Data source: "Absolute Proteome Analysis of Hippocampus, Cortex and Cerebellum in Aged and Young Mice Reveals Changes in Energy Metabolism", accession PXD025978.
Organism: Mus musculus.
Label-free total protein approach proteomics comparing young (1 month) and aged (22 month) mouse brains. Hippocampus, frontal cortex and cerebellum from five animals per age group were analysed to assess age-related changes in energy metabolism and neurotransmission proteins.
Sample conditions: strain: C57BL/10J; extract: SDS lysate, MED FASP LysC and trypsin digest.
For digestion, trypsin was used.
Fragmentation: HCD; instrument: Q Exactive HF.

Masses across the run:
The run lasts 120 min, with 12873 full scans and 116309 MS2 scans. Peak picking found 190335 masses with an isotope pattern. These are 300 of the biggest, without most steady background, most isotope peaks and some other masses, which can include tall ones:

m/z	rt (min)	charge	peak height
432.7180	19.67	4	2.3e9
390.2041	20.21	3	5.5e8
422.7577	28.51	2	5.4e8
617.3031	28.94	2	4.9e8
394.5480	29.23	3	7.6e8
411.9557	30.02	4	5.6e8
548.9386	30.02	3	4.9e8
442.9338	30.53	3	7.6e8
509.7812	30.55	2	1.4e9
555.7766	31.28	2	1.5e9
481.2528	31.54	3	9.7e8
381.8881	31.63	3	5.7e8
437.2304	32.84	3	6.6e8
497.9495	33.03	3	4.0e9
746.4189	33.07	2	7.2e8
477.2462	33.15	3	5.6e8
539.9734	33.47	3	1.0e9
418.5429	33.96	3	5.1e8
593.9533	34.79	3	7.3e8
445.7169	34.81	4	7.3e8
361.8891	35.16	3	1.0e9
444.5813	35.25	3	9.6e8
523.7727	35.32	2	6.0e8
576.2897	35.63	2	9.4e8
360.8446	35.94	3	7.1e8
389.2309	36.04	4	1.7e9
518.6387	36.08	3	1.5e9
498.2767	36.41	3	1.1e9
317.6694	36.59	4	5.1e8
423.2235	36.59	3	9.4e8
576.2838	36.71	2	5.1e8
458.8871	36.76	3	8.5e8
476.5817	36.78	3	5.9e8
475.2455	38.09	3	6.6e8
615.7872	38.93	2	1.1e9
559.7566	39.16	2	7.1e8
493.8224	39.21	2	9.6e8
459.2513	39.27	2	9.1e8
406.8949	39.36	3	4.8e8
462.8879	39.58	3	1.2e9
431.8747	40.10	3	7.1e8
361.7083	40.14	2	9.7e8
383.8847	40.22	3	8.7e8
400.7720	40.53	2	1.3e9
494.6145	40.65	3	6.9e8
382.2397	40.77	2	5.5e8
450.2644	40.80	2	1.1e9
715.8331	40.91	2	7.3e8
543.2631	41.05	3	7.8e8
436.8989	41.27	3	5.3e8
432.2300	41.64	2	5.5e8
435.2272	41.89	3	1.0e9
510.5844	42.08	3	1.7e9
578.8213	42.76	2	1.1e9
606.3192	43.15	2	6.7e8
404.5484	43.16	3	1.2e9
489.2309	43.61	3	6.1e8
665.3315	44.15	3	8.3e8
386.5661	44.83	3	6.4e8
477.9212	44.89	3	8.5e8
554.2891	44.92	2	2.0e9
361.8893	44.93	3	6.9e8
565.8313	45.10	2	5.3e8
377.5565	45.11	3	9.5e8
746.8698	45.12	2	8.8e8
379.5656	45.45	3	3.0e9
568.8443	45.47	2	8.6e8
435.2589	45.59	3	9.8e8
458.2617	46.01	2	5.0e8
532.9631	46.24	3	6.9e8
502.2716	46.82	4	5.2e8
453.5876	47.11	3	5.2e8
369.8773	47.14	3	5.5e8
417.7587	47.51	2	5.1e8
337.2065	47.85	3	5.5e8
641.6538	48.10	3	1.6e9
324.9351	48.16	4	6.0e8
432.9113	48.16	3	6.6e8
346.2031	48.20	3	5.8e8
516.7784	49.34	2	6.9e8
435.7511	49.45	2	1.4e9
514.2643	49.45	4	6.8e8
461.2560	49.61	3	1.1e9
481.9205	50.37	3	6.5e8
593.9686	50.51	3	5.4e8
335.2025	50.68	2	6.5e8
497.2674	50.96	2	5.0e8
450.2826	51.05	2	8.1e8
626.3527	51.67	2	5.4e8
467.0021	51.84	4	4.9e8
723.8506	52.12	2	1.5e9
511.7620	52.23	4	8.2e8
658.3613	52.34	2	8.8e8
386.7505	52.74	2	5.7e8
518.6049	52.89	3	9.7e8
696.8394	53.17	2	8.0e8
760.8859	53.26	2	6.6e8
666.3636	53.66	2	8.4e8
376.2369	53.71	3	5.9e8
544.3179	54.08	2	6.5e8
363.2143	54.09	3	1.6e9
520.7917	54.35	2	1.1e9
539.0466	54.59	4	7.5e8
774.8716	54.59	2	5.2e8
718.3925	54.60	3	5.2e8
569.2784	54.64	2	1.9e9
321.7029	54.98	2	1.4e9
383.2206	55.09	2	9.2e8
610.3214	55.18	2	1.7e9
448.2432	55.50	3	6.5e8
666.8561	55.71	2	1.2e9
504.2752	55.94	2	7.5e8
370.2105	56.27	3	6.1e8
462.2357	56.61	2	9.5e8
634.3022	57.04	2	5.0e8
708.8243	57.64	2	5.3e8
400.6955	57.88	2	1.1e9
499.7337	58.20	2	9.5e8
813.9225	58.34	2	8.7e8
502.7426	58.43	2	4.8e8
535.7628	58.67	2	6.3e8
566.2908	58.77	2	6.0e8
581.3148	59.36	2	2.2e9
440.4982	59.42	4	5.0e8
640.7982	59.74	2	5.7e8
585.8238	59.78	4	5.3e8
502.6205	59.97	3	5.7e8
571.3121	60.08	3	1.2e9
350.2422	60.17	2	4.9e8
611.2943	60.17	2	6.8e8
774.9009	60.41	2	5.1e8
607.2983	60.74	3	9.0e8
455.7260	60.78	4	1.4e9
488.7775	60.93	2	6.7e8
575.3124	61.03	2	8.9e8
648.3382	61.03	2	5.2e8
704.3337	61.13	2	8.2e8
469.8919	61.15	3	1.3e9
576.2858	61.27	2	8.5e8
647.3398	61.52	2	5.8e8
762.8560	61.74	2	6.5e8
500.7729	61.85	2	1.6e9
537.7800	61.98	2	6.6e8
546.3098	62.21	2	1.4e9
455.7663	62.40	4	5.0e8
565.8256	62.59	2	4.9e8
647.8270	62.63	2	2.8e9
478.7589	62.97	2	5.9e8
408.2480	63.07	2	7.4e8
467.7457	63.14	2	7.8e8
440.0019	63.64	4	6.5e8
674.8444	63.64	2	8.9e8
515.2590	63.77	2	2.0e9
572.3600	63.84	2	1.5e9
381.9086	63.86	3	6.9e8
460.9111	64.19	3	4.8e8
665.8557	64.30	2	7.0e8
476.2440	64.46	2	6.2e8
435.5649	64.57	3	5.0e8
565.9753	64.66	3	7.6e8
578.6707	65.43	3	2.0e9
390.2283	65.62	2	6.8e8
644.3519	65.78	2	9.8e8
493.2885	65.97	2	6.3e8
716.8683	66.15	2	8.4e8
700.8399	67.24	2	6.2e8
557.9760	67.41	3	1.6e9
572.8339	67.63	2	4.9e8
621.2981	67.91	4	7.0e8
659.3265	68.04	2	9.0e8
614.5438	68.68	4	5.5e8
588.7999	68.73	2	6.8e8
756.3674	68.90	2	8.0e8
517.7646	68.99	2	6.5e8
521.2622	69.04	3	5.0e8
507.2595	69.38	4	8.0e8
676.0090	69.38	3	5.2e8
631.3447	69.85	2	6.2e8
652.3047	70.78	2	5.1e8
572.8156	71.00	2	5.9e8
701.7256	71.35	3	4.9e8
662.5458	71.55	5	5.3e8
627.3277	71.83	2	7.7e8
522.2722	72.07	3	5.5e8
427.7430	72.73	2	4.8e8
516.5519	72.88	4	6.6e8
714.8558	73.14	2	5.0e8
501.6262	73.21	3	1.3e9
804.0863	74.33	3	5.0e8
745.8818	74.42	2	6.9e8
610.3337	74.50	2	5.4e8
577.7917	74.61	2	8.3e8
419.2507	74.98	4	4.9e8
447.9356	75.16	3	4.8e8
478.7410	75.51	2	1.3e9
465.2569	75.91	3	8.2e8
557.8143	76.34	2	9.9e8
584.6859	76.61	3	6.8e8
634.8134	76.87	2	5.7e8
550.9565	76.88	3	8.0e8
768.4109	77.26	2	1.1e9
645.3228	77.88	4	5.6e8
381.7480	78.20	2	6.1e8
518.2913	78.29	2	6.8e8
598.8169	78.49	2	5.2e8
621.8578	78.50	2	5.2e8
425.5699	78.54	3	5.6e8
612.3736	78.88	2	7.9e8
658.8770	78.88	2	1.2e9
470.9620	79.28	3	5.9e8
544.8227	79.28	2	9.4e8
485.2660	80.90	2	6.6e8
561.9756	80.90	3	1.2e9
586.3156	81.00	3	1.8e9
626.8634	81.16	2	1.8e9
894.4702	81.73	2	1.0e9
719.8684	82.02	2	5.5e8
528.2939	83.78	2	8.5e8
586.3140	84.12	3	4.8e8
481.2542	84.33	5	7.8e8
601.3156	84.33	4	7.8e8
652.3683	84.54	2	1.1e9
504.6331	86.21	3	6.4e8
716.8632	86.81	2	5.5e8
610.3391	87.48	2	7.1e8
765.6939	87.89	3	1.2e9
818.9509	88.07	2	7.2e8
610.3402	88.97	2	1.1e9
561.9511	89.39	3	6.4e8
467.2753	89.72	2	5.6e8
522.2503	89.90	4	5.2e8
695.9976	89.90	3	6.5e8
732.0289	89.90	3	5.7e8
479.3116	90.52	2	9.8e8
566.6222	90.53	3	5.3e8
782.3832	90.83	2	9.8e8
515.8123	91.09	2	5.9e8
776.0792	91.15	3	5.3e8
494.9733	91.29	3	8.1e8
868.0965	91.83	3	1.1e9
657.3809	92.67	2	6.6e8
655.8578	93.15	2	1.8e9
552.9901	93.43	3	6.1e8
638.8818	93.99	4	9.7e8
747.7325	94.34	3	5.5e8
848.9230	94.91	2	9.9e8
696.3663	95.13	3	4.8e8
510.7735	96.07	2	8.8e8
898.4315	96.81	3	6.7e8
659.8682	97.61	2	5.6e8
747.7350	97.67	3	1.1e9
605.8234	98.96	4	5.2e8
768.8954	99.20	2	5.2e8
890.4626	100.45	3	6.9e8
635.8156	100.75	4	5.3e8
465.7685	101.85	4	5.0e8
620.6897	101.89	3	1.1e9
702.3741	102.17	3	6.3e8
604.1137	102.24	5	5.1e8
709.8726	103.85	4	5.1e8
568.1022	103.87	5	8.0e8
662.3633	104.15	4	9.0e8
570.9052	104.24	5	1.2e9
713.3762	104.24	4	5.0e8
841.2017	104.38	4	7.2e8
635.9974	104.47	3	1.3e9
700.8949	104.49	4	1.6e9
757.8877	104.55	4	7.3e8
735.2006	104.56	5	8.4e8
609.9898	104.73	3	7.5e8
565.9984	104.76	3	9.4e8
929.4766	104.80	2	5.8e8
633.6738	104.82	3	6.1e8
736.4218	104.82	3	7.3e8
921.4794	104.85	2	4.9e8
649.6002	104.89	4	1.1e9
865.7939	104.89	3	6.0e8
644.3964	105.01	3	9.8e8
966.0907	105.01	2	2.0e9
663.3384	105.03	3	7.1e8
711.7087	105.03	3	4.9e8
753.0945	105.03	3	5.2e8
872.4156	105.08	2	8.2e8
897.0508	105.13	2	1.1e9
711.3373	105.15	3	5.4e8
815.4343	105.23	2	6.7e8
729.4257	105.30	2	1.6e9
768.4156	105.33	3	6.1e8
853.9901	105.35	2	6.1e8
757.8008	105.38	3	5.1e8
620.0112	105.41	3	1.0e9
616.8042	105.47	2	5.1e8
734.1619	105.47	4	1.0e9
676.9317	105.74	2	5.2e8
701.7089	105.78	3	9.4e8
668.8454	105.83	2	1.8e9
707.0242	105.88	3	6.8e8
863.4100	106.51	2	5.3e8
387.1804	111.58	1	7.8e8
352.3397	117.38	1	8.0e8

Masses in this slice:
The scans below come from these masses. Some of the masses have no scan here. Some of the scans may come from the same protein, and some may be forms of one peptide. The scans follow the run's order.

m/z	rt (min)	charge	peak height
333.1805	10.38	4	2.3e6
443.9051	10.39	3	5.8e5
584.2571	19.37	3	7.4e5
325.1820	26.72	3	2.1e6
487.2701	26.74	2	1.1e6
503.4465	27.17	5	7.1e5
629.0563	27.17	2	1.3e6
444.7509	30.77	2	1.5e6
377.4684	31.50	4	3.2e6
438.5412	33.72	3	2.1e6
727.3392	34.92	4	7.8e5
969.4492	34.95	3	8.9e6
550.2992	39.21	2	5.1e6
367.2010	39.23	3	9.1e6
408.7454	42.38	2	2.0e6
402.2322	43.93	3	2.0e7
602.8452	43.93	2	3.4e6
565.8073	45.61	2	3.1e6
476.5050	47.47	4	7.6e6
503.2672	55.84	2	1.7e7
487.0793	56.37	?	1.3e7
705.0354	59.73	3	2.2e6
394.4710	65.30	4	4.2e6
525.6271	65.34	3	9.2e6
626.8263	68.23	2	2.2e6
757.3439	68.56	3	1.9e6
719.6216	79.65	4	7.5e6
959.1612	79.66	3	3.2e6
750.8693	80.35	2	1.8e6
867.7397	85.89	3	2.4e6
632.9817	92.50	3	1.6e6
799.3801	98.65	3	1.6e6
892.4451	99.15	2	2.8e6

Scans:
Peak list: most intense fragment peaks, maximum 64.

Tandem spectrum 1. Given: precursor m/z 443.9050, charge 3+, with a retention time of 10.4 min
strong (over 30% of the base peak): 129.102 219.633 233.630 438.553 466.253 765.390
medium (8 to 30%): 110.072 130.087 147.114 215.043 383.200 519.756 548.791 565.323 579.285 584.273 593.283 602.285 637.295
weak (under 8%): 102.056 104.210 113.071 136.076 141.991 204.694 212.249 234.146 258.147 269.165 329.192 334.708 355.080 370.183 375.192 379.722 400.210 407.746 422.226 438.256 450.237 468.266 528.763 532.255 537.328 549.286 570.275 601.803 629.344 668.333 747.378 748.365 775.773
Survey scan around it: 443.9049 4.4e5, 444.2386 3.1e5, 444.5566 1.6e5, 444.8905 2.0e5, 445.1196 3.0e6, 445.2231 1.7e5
Peptide candidates: {"RATHVPYRDSK": "very high"}
Matched peaks: 110.072: Imm-H, 129.102: y1-H2O+, 130.087: y1-NH3+, 136.076: Imm-Y, 147.114: y1+, 233.630: b4++, 234.146: y2+, 329.192: b3+, 383.200: y6++, 438.256: a4+, 466.253: b4+, 532.255: internal PYRD, 537.328: a5+, 548.791: b9++, 565.323: b5+, 668.333: y5+, 747.378: y6-H2O+, 748.365: y6-NH3+, 765.390: y6+

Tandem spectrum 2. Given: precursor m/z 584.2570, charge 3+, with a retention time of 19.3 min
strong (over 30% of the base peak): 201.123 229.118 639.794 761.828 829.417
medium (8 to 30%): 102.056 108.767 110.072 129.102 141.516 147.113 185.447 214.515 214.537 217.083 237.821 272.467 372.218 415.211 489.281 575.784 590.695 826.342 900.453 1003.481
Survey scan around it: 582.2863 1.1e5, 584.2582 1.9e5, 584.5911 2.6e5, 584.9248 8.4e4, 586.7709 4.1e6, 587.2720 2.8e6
Peptide candidates: {"VEDESSTCAPQDGREK": "very high"}
Matched peaks: 102.056: Imm-E, 129.102: y1-H2O+, 147.113: y1+, 201.123: a2+, 217.083: internal ES, 229.118: b2+, 415.211: y7++, 489.281: y4+, 639.794: y12++, 761.828: y14++, 826.342: y15++, 829.417: y7+, 900.453: y8+, 1003.481: y9+

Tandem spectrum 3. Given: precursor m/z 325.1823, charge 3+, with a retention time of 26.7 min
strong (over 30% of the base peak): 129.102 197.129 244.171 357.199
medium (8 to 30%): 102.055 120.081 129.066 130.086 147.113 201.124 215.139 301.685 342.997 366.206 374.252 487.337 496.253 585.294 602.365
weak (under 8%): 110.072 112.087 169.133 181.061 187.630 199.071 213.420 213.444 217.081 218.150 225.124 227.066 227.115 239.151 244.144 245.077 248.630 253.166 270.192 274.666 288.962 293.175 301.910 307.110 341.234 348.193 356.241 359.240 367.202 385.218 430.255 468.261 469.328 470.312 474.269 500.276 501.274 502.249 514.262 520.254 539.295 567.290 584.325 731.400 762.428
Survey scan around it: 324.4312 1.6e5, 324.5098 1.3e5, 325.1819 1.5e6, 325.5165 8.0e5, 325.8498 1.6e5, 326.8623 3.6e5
Peptide candidates: {"EIEDLRAK": "very high"}
Matched peaks: 102.055: a1+, 112.087: Imm-R-NH3, 129.102: y1-H2O+, 130.086: y1-NH3+, 147.113: y1+, 187.630: y3++, 201.124: y2-NH3+, 215.139: a2+, 217.081: internal ED-CO, 218.150: y2+, 225.124: b2-H2O+, 227.066: internal ED-H2O, 244.171: y4++, 245.077: internal ED, 270.192: internal LR, 293.175: y5-NH3++, 301.685: y5++, 356.241: y3-H2O+, 357.199: y6-H2O++, 366.206: y6++, 374.252: y3+, 385.218: internal DLR, 469.328: y4-H2O+, 470.312: y4-NH3+, 487.337: y4+, 514.262: internal EDLR, 602.365: y5+, 731.400: y6+

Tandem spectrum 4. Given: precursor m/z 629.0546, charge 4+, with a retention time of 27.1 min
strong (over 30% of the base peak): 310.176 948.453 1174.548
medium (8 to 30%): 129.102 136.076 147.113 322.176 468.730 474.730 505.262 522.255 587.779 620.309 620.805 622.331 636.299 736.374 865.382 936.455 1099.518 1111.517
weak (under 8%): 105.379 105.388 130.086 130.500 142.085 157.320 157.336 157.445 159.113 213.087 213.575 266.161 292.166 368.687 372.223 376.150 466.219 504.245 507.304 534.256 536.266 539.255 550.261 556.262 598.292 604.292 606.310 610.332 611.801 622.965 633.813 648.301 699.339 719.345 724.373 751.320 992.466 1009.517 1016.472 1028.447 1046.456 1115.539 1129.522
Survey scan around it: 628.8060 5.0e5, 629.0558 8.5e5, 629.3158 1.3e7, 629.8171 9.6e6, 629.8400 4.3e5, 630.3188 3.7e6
Peptide candidates: {"SRGSQSVEGAGVMAGEPPSHSSGGRK isolated at M+1": "high"}
Matched peaks: 129.102: y1-H2O+, 130.086: y1-NH3+, 147.113: y1+, 505.262: y10++, 598.292: y12++, 604.292: y19+++, 633.813: y13++, 699.339: y14++, 1009.517: y10+, 1016.472: b11+, 1115.539: b12+, 1174.548: b25-H2O++

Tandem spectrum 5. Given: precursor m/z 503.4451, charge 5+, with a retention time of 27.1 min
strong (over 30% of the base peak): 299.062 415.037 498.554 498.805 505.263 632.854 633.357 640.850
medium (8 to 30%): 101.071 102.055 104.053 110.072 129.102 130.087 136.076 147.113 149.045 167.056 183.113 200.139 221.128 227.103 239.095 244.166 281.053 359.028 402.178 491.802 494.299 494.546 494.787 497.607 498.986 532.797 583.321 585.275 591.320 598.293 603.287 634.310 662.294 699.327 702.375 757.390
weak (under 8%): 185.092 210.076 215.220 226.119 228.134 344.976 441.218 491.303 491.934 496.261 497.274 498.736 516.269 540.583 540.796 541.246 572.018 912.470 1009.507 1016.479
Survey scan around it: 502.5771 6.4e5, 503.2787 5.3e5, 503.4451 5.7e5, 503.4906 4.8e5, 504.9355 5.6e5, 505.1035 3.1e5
Peptide candidates: {"SRGSQSVEGAGVMAGEPPSHSSGGRK isolated at M+1": "high"}
Matched peaks: 101.071: Imm-Q, 102.055: Imm-E, 104.053: Imm-M, 110.072: Imm-H, 129.102: y1-H2O+, 130.087: y1-NH3+, 147.113: y1+, 228.134: internal AGV, 496.261: y10-H2O++, 505.263: y10++, 585.275: b6-H2O+, 591.320: y6+, 598.293: y12++, 603.287: b6+, 699.327: y14++, 912.470: y9+, 1009.507: y10+, 1016.479: b11+

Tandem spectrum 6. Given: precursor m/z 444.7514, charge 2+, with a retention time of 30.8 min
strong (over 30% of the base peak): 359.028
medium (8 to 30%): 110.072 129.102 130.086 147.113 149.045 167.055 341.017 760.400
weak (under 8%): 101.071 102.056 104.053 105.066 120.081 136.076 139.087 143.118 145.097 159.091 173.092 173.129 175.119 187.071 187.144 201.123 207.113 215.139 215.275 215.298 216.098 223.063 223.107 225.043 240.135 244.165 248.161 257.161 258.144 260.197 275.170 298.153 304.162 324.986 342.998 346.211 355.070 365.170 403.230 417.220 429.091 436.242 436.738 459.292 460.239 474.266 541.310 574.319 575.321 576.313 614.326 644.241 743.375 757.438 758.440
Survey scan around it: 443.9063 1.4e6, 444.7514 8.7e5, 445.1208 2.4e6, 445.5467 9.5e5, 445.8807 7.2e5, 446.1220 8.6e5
Peptide candidates: {"KWDLAQK": "very high"}
Matched peaks: 101.071: Imm-Q, 129.102: y1-H2O+, 130.086: y1-NH3+, 147.113: y1+, 159.091: Imm-W, 257.161: y2-H2O+, 258.144: y2-NH3+, 275.170: y2+, 298.153: b2-NH3+, 346.211: y3+, 436.242: prec-NH3++, 459.292: y4+, 574.319: y5+, 614.326: b5+, 743.375: y6-NH3+, 760.400: y6+

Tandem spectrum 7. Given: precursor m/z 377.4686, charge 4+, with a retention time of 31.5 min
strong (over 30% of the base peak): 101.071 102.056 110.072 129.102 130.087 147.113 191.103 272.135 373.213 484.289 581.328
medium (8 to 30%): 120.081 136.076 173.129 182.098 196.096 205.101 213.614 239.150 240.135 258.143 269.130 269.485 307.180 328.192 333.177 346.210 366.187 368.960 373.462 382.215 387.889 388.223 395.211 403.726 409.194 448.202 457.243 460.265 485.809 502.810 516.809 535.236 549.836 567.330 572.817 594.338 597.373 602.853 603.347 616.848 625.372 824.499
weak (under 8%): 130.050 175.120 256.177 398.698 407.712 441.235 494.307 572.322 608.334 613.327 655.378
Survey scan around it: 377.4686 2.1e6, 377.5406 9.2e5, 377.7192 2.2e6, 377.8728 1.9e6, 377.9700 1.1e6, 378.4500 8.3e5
Peptide candidates: {"RDHQLRLLEAQK": "very high"}
Matched peaks: 101.071: Imm-Q, 102.056: Imm-E, 110.072: Imm-H, 129.102: y1-H2O+, 130.087: y1-NH3+, 147.113: y1+, 196.096: b3-H2O++, 205.101: b3++, 258.143: y2-NH3+, 269.130: b4++, 269.485: b6+++, 272.135: b2+, 307.180: b7+++, 346.210: y3+, 373.213: prec-NH3++++, 373.462: prec-NH3++++ isotope, 387.889: b9+++, 388.223: b9+++ isotope, 395.211: b6-NH3++, 403.726: b6++, 409.194: b3+, 457.243: y4-H2O+, 460.265: b7++, 485.809: y8++, 516.809: b8++, 549.836: y9++, 572.322: b9-H2O++, 572.817: b9-NH3++, 581.328: b9++, 608.334: b10-NH3++, 616.848: b10++

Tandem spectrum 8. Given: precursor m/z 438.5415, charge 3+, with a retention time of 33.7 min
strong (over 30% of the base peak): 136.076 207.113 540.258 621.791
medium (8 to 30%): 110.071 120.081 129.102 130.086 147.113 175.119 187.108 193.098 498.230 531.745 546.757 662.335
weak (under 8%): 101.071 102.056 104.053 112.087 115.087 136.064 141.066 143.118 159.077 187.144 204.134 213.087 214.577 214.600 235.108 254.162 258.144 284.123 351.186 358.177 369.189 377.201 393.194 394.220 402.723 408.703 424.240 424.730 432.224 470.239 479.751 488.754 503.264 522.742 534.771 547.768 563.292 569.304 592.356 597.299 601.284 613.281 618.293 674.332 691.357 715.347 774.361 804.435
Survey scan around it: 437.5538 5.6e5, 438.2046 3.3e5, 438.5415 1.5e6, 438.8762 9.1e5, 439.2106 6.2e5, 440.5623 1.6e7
Peptide candidates: {"AYCERQGLSMR": "very high"}
Matched peaks: 101.071: Imm-Q, 102.056: Imm-E, 104.053: Imm-M, 112.087: Imm-R-NH3, 136.076: Imm-Y, 175.119: y1+, 207.113: a2+, 235.108: b2+, 258.144: internal GLS, 393.194: y3+, 479.751: y8-H2O++, 488.754: y8++, 531.745: y9-NH3++, 540.258: y9++, 563.292: y5+, 613.281: y10-NH3++, 621.791: y10++, 674.332: y6-NH3+, 691.357: y6+

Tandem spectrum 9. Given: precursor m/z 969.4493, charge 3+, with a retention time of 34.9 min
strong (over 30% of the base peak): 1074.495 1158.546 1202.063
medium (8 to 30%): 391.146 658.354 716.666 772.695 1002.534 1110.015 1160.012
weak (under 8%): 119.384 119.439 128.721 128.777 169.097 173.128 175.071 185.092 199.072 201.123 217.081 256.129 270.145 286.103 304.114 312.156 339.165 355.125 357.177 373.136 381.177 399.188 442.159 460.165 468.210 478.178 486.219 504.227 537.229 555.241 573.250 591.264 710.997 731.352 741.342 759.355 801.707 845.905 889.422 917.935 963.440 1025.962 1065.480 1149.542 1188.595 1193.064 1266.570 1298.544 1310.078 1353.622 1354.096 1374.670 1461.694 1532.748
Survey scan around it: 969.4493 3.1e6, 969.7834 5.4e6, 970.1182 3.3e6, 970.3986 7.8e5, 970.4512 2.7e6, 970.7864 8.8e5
Peptide candidates: {"LSSSESPAPDTGSSAASGEADTSRPGTQQK": "very high"}
Matched peaks: 169.097: internal PA, 173.128: a2+, 175.071: internal SS, 185.092: internal SP, 199.072: internal SE-H2O, 201.123: b2+, 217.081: internal SE, 256.129: internal SPA, 270.145: b3-H2O+, 286.103: internal SSE-H2O, 304.114: internal SSE, 357.177: b4-H2O+, 373.136: internal GEAD, 381.177: internal PAPD, 391.146: internal SSSE, 486.219: b5-H2O+, 504.227: b5+, 573.250: b6-H2O+, 591.264: b6+, 658.354: y6+, 731.352: y14++, 741.342: b8-H2O+, 759.355: b8+, 845.905: y17++, 889.422: y18++, 917.935: y19++, 963.440: prec-H2O+++, 1002.534: y9+, 1025.962: y21++, 1065.480: y22-H2O++, 1074.495: y22++, 1110.015: y23++, 1149.542: y24-H2O++, 1158.546: y24++, 1188.595: y11+, 1193.064: y25-H2O++, 1202.063: y25++, 1266.570: y26++, 1310.078: y27++, 1353.622: y28++, 1374.670: y13+, 1461.694: y14+, 1532.748: y15+

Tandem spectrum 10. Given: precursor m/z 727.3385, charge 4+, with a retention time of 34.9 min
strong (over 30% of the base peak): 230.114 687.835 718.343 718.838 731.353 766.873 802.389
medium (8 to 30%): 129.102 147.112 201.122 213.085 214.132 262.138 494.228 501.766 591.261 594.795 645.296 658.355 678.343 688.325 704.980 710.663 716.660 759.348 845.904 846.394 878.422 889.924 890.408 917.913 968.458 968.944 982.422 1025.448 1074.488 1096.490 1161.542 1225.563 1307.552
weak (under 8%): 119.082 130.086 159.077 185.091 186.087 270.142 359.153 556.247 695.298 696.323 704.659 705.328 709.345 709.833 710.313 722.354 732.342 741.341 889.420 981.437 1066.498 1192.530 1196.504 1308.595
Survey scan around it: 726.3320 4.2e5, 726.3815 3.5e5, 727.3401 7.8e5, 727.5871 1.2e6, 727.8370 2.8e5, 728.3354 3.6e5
The same neutral mass as scan 9, at another charge and at about the same time. Shared peaks include that scan's b2+, b6+, b8+, y6+, y14++, y17++, y18++ and y22++.
Peptide candidates: {"LSSSESPAPDTGSSAASGEADTSRPGTQQK": "very high"}
Matched peaks: 129.102: y1-H2O+, 130.086: y1-NH3+, 147.112: y1+, 159.077: internal TG, 185.091: internal SP, 201.122: b2+, 213.085: internal PD, 230.114: internal TQ, 270.142: b3-H2O+, 501.766: y9++, 591.261: b6+, 594.795: y11++, 658.355: y6+, 687.835: y13++, 688.325: b7+, 716.660: y22+++, 722.354: y14-H2O++, 731.353: y14++, 741.341: b8-H2O+, 759.348: b8+, 766.873: y15++, 802.389: y16++, 845.904: y17++, 889.420: y18++, 889.924: y18++ isotope, 917.913: y19++, 968.458: y20++, 1074.488: y22++

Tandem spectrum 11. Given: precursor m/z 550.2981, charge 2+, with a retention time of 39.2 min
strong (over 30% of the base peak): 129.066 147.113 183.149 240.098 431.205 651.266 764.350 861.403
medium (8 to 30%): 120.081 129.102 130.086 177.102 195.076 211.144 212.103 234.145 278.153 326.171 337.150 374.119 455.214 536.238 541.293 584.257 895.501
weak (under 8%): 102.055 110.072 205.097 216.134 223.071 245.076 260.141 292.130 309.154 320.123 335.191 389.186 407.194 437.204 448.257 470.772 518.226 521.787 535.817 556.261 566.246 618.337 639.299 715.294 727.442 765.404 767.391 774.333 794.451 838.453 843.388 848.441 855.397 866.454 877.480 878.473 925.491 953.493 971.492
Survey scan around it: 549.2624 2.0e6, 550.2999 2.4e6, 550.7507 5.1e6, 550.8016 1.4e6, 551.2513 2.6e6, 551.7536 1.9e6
Peptide candidates: {"GFTGRVFTSK": "very high"}
Matched peaks: 120.081: Imm-F, 129.102: y1-H2O+, 130.086: y1-NH3+, 147.113: y1+, 177.102: a2+, 205.097: b2+, 216.134: y2-H2O+, 234.145: y2+, 260.141: b5++, 278.153: a3+, 335.191: y3+, 448.257: y8++, 521.787: y9++, 541.293: prec-H2O++, 618.337: b6+, 765.404: b7+, 794.451: y7+, 838.453: a8+, 848.441: b8-H2O+, 866.454: b8+, 877.480: y8-H2O+, 878.473: y8-NH3+, 895.501: y8+, 925.491: a9+, 953.493: b9+

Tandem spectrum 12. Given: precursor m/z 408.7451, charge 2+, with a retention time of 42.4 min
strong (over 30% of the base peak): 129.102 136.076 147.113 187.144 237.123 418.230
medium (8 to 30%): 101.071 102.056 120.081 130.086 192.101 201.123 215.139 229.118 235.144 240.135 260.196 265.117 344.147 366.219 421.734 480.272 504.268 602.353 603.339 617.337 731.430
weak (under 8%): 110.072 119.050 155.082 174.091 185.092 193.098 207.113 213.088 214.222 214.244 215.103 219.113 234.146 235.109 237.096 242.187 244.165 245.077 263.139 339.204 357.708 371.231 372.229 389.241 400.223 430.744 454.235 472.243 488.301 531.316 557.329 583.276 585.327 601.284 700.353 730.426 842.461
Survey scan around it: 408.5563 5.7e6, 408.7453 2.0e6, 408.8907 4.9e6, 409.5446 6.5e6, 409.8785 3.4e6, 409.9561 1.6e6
Peptide candidates: {"TIALPSSK": "high"}
Matched peaks: 129.102: y1-H2O+, 130.086: y1-NH3+, 147.113: y1+, 187.144: a2+, 215.139: b2+, 234.146: y2+, 400.223: y4-H2O+, 418.230: y4+, 531.316: y5+, 585.327: y6-NH3+, 602.353: y6+
Probably mixed in: TYVEKVDELK, charge 3, m/z 408.56; its peaks: 260.196: y2+, 265.117: b2+, 389.241: y3+, 504.268: y4+, 603.339: y5+, 731.430: y6+

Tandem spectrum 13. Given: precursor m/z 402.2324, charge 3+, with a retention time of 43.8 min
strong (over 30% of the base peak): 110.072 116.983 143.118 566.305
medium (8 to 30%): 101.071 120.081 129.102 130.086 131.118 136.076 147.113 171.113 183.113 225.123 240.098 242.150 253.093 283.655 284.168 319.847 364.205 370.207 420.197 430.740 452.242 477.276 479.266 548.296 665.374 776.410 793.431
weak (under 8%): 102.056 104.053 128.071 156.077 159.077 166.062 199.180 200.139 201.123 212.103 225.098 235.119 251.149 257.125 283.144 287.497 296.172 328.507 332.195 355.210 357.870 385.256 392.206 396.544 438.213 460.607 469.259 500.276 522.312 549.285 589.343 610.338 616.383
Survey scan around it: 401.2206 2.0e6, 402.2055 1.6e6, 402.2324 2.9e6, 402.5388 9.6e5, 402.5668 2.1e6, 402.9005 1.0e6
Peptide candidates: {"GLLQQVPNAHK": "very high"}
Matched peaks: 101.071: Imm-Q, 110.072: Imm-H, 129.102: y1-H2O+, 130.086: y1-NH3+, 143.118: a2+, 147.113: y1+, 171.113: b2+, 212.103: internal PN, 242.150: internal LQ, 257.125: internal QQ, 283.655: y5++, 284.168: y2+, 355.210: y3+, 370.207: internal LQQ, 420.197: internal PNAH, 469.259: y4+, 522.312: b5-H2O+, 549.285: y5-NH3+, 566.305: y5+, 665.374: y6+, 776.410: y7-NH3+, 793.431: y7+

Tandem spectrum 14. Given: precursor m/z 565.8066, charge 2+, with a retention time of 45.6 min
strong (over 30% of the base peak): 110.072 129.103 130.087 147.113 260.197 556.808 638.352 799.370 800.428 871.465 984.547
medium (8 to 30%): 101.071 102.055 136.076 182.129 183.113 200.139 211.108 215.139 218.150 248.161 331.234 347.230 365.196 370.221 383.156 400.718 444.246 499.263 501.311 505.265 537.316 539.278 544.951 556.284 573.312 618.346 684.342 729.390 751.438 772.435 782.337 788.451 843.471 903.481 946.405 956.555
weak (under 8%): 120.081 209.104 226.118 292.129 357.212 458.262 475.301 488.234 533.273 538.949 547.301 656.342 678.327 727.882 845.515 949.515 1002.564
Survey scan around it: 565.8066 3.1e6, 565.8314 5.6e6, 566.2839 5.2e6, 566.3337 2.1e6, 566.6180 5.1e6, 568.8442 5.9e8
Peptide candidates: {"QVDGLIQETK": "very high"}
Matched peaks: 101.071: a1+, 102.055: Imm-E, 129.103: y1-H2O+, 130.087: y1-NH3+, 147.113: y1+, 200.139: a2+, 211.108: b2-NH3+, 248.161: y2+, 357.212: y6-H2O++, 383.156: b4-NH3+, 488.234: y4-NH3+, 505.265: y4+, 618.346: y5+, 788.451: y7+, 903.481: y8+
Probably mixed in: RNVEGQDM[Oxidation]LYQSLK, charge 3, m/z 566.28; its peaks: 260.197: y2+, 347.230: y3+, 370.221: b3+, 499.263: b4+, 556.284: b5+, 638.352: y5+, 684.342: b6+, 751.438: y6+, 799.370: b7+, 946.405: b8+

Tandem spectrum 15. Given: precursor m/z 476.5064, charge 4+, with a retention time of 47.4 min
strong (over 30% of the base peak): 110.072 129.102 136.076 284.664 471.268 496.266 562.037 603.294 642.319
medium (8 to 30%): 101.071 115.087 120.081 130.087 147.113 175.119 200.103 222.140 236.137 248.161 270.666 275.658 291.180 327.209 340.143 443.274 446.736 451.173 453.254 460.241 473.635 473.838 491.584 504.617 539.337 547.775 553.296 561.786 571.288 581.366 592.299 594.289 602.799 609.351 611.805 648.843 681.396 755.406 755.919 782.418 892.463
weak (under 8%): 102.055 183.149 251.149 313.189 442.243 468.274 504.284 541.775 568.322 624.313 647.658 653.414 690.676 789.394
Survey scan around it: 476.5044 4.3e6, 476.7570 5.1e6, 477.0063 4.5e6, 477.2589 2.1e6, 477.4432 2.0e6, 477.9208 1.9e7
Peptide candidates: {"GVRASPLQCVHIAEGHTK": "very high"}
Matched peaks: 101.071: Imm-Q, 102.055: Imm-E, 110.072: Imm-H, 129.102: a2+, 130.087: y1-NH3+, 147.113: y1+, 236.137: b5++, 248.161: y2+, 251.149: internal HI, 275.658: b6-H2O++, 284.664: b6++, 340.143: internal CVH, 442.243: y4+, 443.274: a5+, 446.736: y8++, 453.254: b5-H2O+, 471.268: b5+, 496.266: y9++, 547.775: y10++, 568.322: b6+, 571.288: y5+, 602.799: y11-H2O++, 603.294: y11-NH3++, 611.805: y11++, 624.313: y6-H2O+, 642.319: y6+, 755.406: y7+, 892.463: y8+

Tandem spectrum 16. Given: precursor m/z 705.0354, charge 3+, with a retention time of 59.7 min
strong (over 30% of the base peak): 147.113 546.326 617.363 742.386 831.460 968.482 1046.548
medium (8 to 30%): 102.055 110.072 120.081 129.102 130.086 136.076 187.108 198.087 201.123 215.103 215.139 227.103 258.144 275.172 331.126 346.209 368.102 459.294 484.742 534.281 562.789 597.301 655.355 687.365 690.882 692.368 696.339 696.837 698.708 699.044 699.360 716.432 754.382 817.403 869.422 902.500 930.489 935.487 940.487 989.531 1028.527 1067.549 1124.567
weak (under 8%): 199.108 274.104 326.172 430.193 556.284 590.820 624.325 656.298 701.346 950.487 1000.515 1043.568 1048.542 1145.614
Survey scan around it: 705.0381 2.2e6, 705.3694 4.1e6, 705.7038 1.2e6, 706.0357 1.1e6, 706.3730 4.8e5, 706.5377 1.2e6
Peptide candidates: {"VDNARVSPEVGSADVASIAQK": "very high"}
Matched peaks: 102.055: Imm-E, 129.102: y1-H2O+, 130.086: y1-NH3+, 147.113: y1+, 187.108: a2+, 199.108: internal PE-CO, 201.123: internal SI, 215.103: b2+, 227.103: internal PE, 258.144: y2-NH3+, 274.104: internal SAD, 275.172: y2+, 326.172: internal PEV, 331.126: internal GSAD, 346.209: y3+, 459.294: y4+, 484.742: b9++, 534.281: b10++, 546.326: y5+, 556.284: b5+, 562.789: b11++, 597.301: b12-H2O++, 617.363: y6+, 655.355: b6+, 699.360: prec-NH3+++, 716.432: y7+, 742.386: b7+, 831.460: y8+, 902.500: y9+, 940.487: a9+, 968.482: b9+, 989.531: y10+, 1046.548: y11+, 1067.549: b10+, 1124.567: b11+, 1145.614: y12+

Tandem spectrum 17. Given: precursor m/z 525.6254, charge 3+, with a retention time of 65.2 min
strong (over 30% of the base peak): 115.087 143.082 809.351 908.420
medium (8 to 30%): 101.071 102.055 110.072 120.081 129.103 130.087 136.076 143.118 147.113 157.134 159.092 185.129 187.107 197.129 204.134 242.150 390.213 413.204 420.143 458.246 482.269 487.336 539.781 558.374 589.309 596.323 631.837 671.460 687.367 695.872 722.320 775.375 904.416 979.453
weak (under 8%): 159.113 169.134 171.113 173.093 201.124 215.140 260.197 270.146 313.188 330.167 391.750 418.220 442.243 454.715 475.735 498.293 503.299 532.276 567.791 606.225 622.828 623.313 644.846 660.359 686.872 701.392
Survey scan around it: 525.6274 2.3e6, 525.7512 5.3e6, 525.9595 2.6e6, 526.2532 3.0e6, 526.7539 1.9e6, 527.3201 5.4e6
Peptide candidates: {"RPTSFADELAARIK": "very high"}
Matched peaks: 102.055: Imm-E, 120.081: Imm-F, 129.103: y1-H2O+, 130.087: y1-NH3+, 147.113: y1+, 260.197: y2+, 391.750: y7-H2O++, 442.243: b4+, 487.336: y4+, 558.374: y5+, 589.309: b5+, 671.460: y6+, 775.375: b7+, 904.416: b8+

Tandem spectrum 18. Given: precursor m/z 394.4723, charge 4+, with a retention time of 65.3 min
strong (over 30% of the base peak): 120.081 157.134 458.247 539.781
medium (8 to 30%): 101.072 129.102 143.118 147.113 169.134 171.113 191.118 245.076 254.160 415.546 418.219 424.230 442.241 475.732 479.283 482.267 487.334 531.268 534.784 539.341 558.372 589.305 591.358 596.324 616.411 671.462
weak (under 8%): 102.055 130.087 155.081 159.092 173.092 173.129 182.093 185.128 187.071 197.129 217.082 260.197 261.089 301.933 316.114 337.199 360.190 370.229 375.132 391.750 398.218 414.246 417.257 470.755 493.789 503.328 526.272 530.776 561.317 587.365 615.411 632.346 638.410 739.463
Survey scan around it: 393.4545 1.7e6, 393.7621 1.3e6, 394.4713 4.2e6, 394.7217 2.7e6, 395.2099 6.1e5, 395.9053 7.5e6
The same neutral mass as scan 17, in a different charge state and at about the same time. Shared peaks include that scan's b4+, b5+, y1+, y2+, y4+, y5+ and y6+.
Peptide candidates: {"RPTSFADELAARIK": "very high"}
Matched peaks: 102.055: Imm-E, 120.081: Imm-F, 129.102: y1-H2O+, 130.087: y1-NH3+, 147.113: y1+, 254.160: b2+, 260.197: y2+, 316.114: internal ADE, 337.199: b3-H2O+, 391.750: y7-H2O++, 414.246: a4+, 424.230: b4-H2O+, 442.241: b4+, 487.334: y4+, 493.789: y9++, 558.372: y5+, 561.317: a5+, 589.305: b5+, 671.462: y6+

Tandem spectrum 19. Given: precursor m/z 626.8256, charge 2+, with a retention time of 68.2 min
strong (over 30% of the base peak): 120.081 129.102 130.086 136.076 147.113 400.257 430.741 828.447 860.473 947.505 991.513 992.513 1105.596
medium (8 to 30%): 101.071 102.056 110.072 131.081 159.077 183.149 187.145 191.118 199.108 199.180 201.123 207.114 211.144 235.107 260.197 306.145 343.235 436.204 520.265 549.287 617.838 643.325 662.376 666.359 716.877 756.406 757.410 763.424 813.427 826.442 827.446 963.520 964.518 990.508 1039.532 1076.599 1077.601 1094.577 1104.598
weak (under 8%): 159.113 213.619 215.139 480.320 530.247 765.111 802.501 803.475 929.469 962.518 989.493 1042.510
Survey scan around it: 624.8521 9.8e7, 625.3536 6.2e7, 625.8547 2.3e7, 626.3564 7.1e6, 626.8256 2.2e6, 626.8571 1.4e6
Peptide candidates: {"SAFSPTILSSDK": "very high"}
Matched peaks: 120.081: Imm-F, 129.102: y1-H2O+, 130.086: y1-NH3+, 131.081: a2+, 147.113: y1+, 159.077: b2+, 306.145: b3+, 430.741: y8++, 436.204: y4+, 549.287: y5+, 662.376: y6+, 763.424: y7+, 860.473: y8+, 947.505: y9+, 963.520: a10+, 991.513: b10+, 1094.577: y10+

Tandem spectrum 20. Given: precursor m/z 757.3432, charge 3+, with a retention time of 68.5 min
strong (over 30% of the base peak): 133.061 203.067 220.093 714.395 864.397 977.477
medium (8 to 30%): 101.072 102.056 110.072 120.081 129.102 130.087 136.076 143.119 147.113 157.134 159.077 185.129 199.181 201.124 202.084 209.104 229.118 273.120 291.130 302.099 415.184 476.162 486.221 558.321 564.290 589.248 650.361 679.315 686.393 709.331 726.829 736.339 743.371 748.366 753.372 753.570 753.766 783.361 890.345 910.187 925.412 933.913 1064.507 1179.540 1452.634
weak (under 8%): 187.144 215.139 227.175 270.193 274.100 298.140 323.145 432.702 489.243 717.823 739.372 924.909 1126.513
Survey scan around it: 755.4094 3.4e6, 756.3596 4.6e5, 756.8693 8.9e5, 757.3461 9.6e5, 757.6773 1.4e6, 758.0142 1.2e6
Peptide candidates: {"AHNLQDGQLSDTGDLGEDIASN": "very high"}
Matched peaks: 101.072: Imm-Q, 102.056: Imm-E, 110.072: Imm-H, 133.061: y1+, 157.134: internal IA-CO, 159.077: internal TG, 185.129: internal IA, 201.124: internal LS, 202.084: y2-H2O+, 203.067: y2-NH3+, 209.104: b2+, 220.093: y2+, 229.118: internal DL, 273.120: y3-H2O+, 274.100: y3-NH3+, 291.130: y3+, 302.099: internal GED, 323.145: b3+, 415.184: internal DLGE, 432.702: b8++, 489.243: b9++, 564.290: b5+, 679.315: b6+, 717.823: b14-H2O++, 726.829: b14++, 736.339: b7+, 783.361: b15++, 864.397: b8+, 924.909: b18-H2O++, 925.412: b18-H2O++ isotope, 933.913: b18++, 977.477: b9+, 1064.507: b10+, 1179.540: b11+, 1452.634: b14+

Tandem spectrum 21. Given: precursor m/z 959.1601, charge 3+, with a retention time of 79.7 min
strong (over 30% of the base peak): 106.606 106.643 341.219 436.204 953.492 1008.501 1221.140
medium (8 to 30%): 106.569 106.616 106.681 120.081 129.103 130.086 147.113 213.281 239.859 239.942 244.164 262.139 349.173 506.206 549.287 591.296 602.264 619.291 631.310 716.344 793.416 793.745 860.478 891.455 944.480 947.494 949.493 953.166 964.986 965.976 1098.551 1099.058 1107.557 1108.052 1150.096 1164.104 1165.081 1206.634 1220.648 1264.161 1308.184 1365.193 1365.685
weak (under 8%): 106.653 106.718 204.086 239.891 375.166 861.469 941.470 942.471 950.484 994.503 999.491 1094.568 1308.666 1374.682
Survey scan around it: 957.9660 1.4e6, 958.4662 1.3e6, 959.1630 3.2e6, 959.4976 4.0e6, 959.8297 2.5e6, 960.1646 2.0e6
Against scan 19, this peptide measures about 1622.82 Da heavier. Recurring here: scan 19's y1+, y4+, y5+, y8+, y9+ and y10+.
Peptide candidates: {"NLTRATARSPYFSASSAFSPTILSSDK": "high"}
Matched peaks: 120.081: Imm-F, 129.103: y1-H2O+, 130.086: y1-NH3+, 147.113: y1+, 262.139: y2+, 349.173: y3+, 436.204: y4+, 549.287: y5+, 860.478: y8+, 891.455: b17++, 947.494: y9+, 953.166: prec-H2O+++, 953.492: prec-NH3+++, 964.986: b18++, 999.491: b19-H2O++, 1008.501: b19++, 1094.568: y10+, 1098.551: b21-H2O++, 1099.058: b21-NH3++, 1107.557: b21++, 1108.052: b21++ isotope, 1164.104: b22++, 1220.648: b23++, 1221.140: b23++ isotope, 1264.161: b24++, 1365.193: b26++, 1365.685: b26++ isotope

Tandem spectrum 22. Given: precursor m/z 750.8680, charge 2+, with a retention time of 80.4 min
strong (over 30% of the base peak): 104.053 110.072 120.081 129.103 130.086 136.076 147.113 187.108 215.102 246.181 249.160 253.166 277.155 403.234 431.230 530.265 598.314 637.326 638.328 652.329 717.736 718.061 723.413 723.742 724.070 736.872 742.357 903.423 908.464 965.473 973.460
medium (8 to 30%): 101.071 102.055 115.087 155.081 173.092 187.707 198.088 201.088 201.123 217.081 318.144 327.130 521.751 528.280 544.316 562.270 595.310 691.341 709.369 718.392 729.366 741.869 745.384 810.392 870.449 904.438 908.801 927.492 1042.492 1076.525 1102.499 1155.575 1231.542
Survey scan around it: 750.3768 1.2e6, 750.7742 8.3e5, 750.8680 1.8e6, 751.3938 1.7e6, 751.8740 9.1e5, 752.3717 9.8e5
Peptide candidates: {"YLMQGPCLPYTSK": "high"}
Matched peaks: 101.071: Imm-Q, 104.053: Imm-M, 129.103: y1-H2O+, 130.086: y1-NH3+, 136.076: Imm-Y, 147.113: y1+, 249.160: a2+, 277.155: b2+, 595.310: y5+, 742.357: prec-NH3++, 908.464: y8+, 965.473: y9+

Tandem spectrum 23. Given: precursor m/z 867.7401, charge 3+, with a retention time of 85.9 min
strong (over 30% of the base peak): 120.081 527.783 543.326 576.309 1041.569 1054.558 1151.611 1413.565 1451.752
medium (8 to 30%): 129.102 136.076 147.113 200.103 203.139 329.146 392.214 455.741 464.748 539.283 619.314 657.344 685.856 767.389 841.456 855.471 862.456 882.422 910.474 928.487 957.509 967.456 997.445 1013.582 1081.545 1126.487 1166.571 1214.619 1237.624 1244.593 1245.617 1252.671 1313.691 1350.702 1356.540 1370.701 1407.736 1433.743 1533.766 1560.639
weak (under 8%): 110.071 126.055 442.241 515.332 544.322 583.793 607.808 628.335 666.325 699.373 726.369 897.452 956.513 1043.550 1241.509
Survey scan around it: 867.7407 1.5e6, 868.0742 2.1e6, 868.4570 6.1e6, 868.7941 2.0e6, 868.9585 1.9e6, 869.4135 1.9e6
Peptide candidates: {"IRSSVPSGGSLFGDDEDDDLFSSAK": "very high"}
Matched peaks: 120.081: Imm-F, 129.102: y1-H2O+, 147.113: y1+, 392.214: y4+, 455.741: b10-H2O++, 464.748: b10++, 515.332: a5+, 539.283: y5+, 543.326: b5+, 767.389: y7+, 841.456: b9+, 882.422: y8+, 910.474: b10-H2O+, 928.487: b10+, 997.445: y9+, 1041.569: b11+, 1126.487: y10+, 1241.509: y11+, 1356.540: y12+, 1413.565: y13+, 1560.639: y14+

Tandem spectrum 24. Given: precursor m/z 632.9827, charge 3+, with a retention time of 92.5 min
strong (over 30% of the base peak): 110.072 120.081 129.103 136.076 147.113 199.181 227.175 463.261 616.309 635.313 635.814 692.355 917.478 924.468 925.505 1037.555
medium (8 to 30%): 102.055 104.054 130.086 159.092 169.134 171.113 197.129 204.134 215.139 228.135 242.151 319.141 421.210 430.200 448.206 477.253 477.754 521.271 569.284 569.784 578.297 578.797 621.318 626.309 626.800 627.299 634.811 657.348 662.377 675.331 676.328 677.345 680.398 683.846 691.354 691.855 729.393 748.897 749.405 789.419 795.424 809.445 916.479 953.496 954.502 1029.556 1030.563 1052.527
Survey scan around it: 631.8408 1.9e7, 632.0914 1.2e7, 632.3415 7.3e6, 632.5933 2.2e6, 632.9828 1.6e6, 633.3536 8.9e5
Peptide candidates: {"LISESSPMNEFETLTAK": "high"}
Matched peaks: 102.055: Imm-E, 104.054: Imm-M, 120.081: Imm-F, 129.103: y1-H2O+, 130.086: y1-NH3+, 147.113: y1+, 199.181: a2+, 227.175: b2+, 627.299: prec-NH3+++, 662.377: y6+, 675.331: y12-H2O++, 809.445: y7+, 1052.527: y9+

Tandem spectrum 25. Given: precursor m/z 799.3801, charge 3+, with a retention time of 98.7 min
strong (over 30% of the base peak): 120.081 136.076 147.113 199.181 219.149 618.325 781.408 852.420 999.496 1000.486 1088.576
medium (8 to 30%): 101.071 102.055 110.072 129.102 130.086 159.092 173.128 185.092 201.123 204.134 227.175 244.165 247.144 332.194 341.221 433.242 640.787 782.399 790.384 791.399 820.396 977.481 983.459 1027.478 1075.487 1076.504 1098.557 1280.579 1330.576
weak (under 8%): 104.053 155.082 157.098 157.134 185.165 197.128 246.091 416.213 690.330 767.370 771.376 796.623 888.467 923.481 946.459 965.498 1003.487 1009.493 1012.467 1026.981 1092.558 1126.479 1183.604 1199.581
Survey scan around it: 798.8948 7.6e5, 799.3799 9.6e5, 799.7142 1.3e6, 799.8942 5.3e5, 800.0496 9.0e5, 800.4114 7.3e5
Peptide candidates: {"LIEGCFEGYNATVFAYGQTGAGK": "high"}
Matched peaks: 101.071: Imm-Q, 102.055: Imm-E, 120.081: Imm-F, 129.102: y1-H2O+, 130.086: y1-NH3+, 136.076: Imm-Y, 147.113: y1+, 173.128: internal TV-CO, 199.181: a2+, 201.123: internal TV, 204.134: y2+, 219.149: internal VF-CO, 227.175: b2+, 247.144: internal VF, 332.194: y4+, 416.213: y5-NH3+, 433.242: y5+, 618.325: y7+, 852.420: y9+, 999.496: y10+, 1098.557: y11+, 1126.479: b10+, 1280.579: b12-H2O+

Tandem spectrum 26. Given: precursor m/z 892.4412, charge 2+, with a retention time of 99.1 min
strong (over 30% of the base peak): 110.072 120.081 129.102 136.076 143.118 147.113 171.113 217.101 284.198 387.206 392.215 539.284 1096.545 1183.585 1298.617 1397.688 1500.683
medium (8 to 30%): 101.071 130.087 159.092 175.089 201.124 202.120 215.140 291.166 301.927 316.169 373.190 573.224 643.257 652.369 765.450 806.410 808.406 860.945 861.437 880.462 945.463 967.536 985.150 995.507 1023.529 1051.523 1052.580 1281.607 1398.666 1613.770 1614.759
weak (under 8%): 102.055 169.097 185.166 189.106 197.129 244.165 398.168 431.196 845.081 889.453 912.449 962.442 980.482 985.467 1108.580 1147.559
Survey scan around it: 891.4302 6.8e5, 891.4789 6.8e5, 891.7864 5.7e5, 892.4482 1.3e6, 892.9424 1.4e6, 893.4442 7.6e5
Peptide candidates: {"AVLCVDSTDDLLFTGSK": "very high"}
Matched peaks: 120.081: Imm-F, 129.102: y1-H2O+, 130.087: y1-NH3+, 143.118: a2+, 147.113: y1+, 171.113: b2+, 189.106: internal LC-CO, 217.101: internal LC, 284.198: b3+, 291.166: y3+, 316.169: internal VLC, 387.206: b4+, 392.215: y4+, 431.196: internal LCVD, 539.284: y5+, 652.369: y6+, 765.450: y7+, 995.507: y9+, 1096.545: y10+, 1183.585: y11+, 1298.617: y12+, 1397.688: y13+, 1500.683: y14+, 1613.770: y15+

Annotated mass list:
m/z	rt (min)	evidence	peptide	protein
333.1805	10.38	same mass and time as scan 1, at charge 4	RATHVPYRDSK	Kif21a
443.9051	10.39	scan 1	RATHVPYRDSK	Kif21a
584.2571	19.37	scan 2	VEDESSTCAPQDGREK	Washc2
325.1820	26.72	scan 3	EIEDLRAK	Kif21a
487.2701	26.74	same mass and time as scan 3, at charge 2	EIEDLRAK	Kif21a
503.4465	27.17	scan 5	SRGSQSVEGAGVMAGEPPSHSSGGRK isolated at M+1	Washc2
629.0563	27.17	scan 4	SRGSQSVEGAGVMAGEPPSHSSGGRK isolated at M+1	Washc2
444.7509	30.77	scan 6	KWDLAQK	Kif21a
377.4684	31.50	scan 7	RDHQLRLLEAQK	Kif21a
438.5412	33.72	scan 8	AYCERQGLSMR	Sumo3 (or a close relative)
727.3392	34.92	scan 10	LSSSESPAPDTGSSAASGEADTSRPGTQQK	Kif21a
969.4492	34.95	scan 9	LSSSESPAPDTGSSAASGEADTSRPGTQQK	Kif21a
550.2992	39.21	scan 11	GFTGRVFTSK	Kif21a
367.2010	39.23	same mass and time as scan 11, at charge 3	GFTGRVFTSK	Kif21a
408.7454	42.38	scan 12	TIALPSSK	Washc2
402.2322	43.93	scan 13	GLLQQVPNAHK	Kif21a
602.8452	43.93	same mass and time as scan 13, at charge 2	GLLQQVPNAHK	Kif21a
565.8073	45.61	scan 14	QVDGLIQETK	Washc2
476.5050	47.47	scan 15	GVRASPLQCVHIAEGHTK	Kif21a
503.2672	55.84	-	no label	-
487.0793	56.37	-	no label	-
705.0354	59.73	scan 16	VDNARVSPEVGSADVASIAQK	Washc2
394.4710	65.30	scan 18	RPTSFADELAARIK	Washc2
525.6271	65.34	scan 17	RPTSFADELAARIK	Washc2
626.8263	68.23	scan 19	SAFSPTILSSDK	Kif21a
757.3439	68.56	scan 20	AHNLQDGQLSDTGDLGEDIASN	Kif21a
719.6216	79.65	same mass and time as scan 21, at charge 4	NLTRATARSPYFSASSAFSPTILSSDK	Kif21a
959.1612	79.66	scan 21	NLTRATARSPYFSASSAFSPTILSSDK	Kif21a
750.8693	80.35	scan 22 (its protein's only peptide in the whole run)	YLMQGPCLPYTSK	Dym (rests on one peptide)
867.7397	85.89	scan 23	IRSSVPSGGSLFGDDEDDDLFSSAK	Washc2
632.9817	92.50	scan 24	LISESSPMNEFETLTAK	Kif21a
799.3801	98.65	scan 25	LIEGCFEGYNATVFAYGQTGAGK	Kif21a
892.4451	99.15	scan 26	AVLCVDSTDDLLFTGSK	Kif21a

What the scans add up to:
- Scans 1, 3, 6, 7, 9, 10, 11, 13, 15, 19, 20, 21, 24, 25 and 26: 14 peptides of Kinesin-like protein KIF21A (Kif21a, Q9QXL2). These scans cover residues 72-94, 253-269, 317-327, 485-492, 506-532, 807-818, 854-883, 910-919, 1329-1363, 1565-1582 and 1651-1672 of its 1672 residues.
- Scans 2, 4, 5, 12, 14, 16, 17, 18 and 23: 7 peptides of WASH complex subunit 2 (Washc2, Q6PGL7). These scans cover residues 63-72, 281-294, 510-517, 741-761, 807-822, 864-888 and 1134-1159 of its 1334 residues.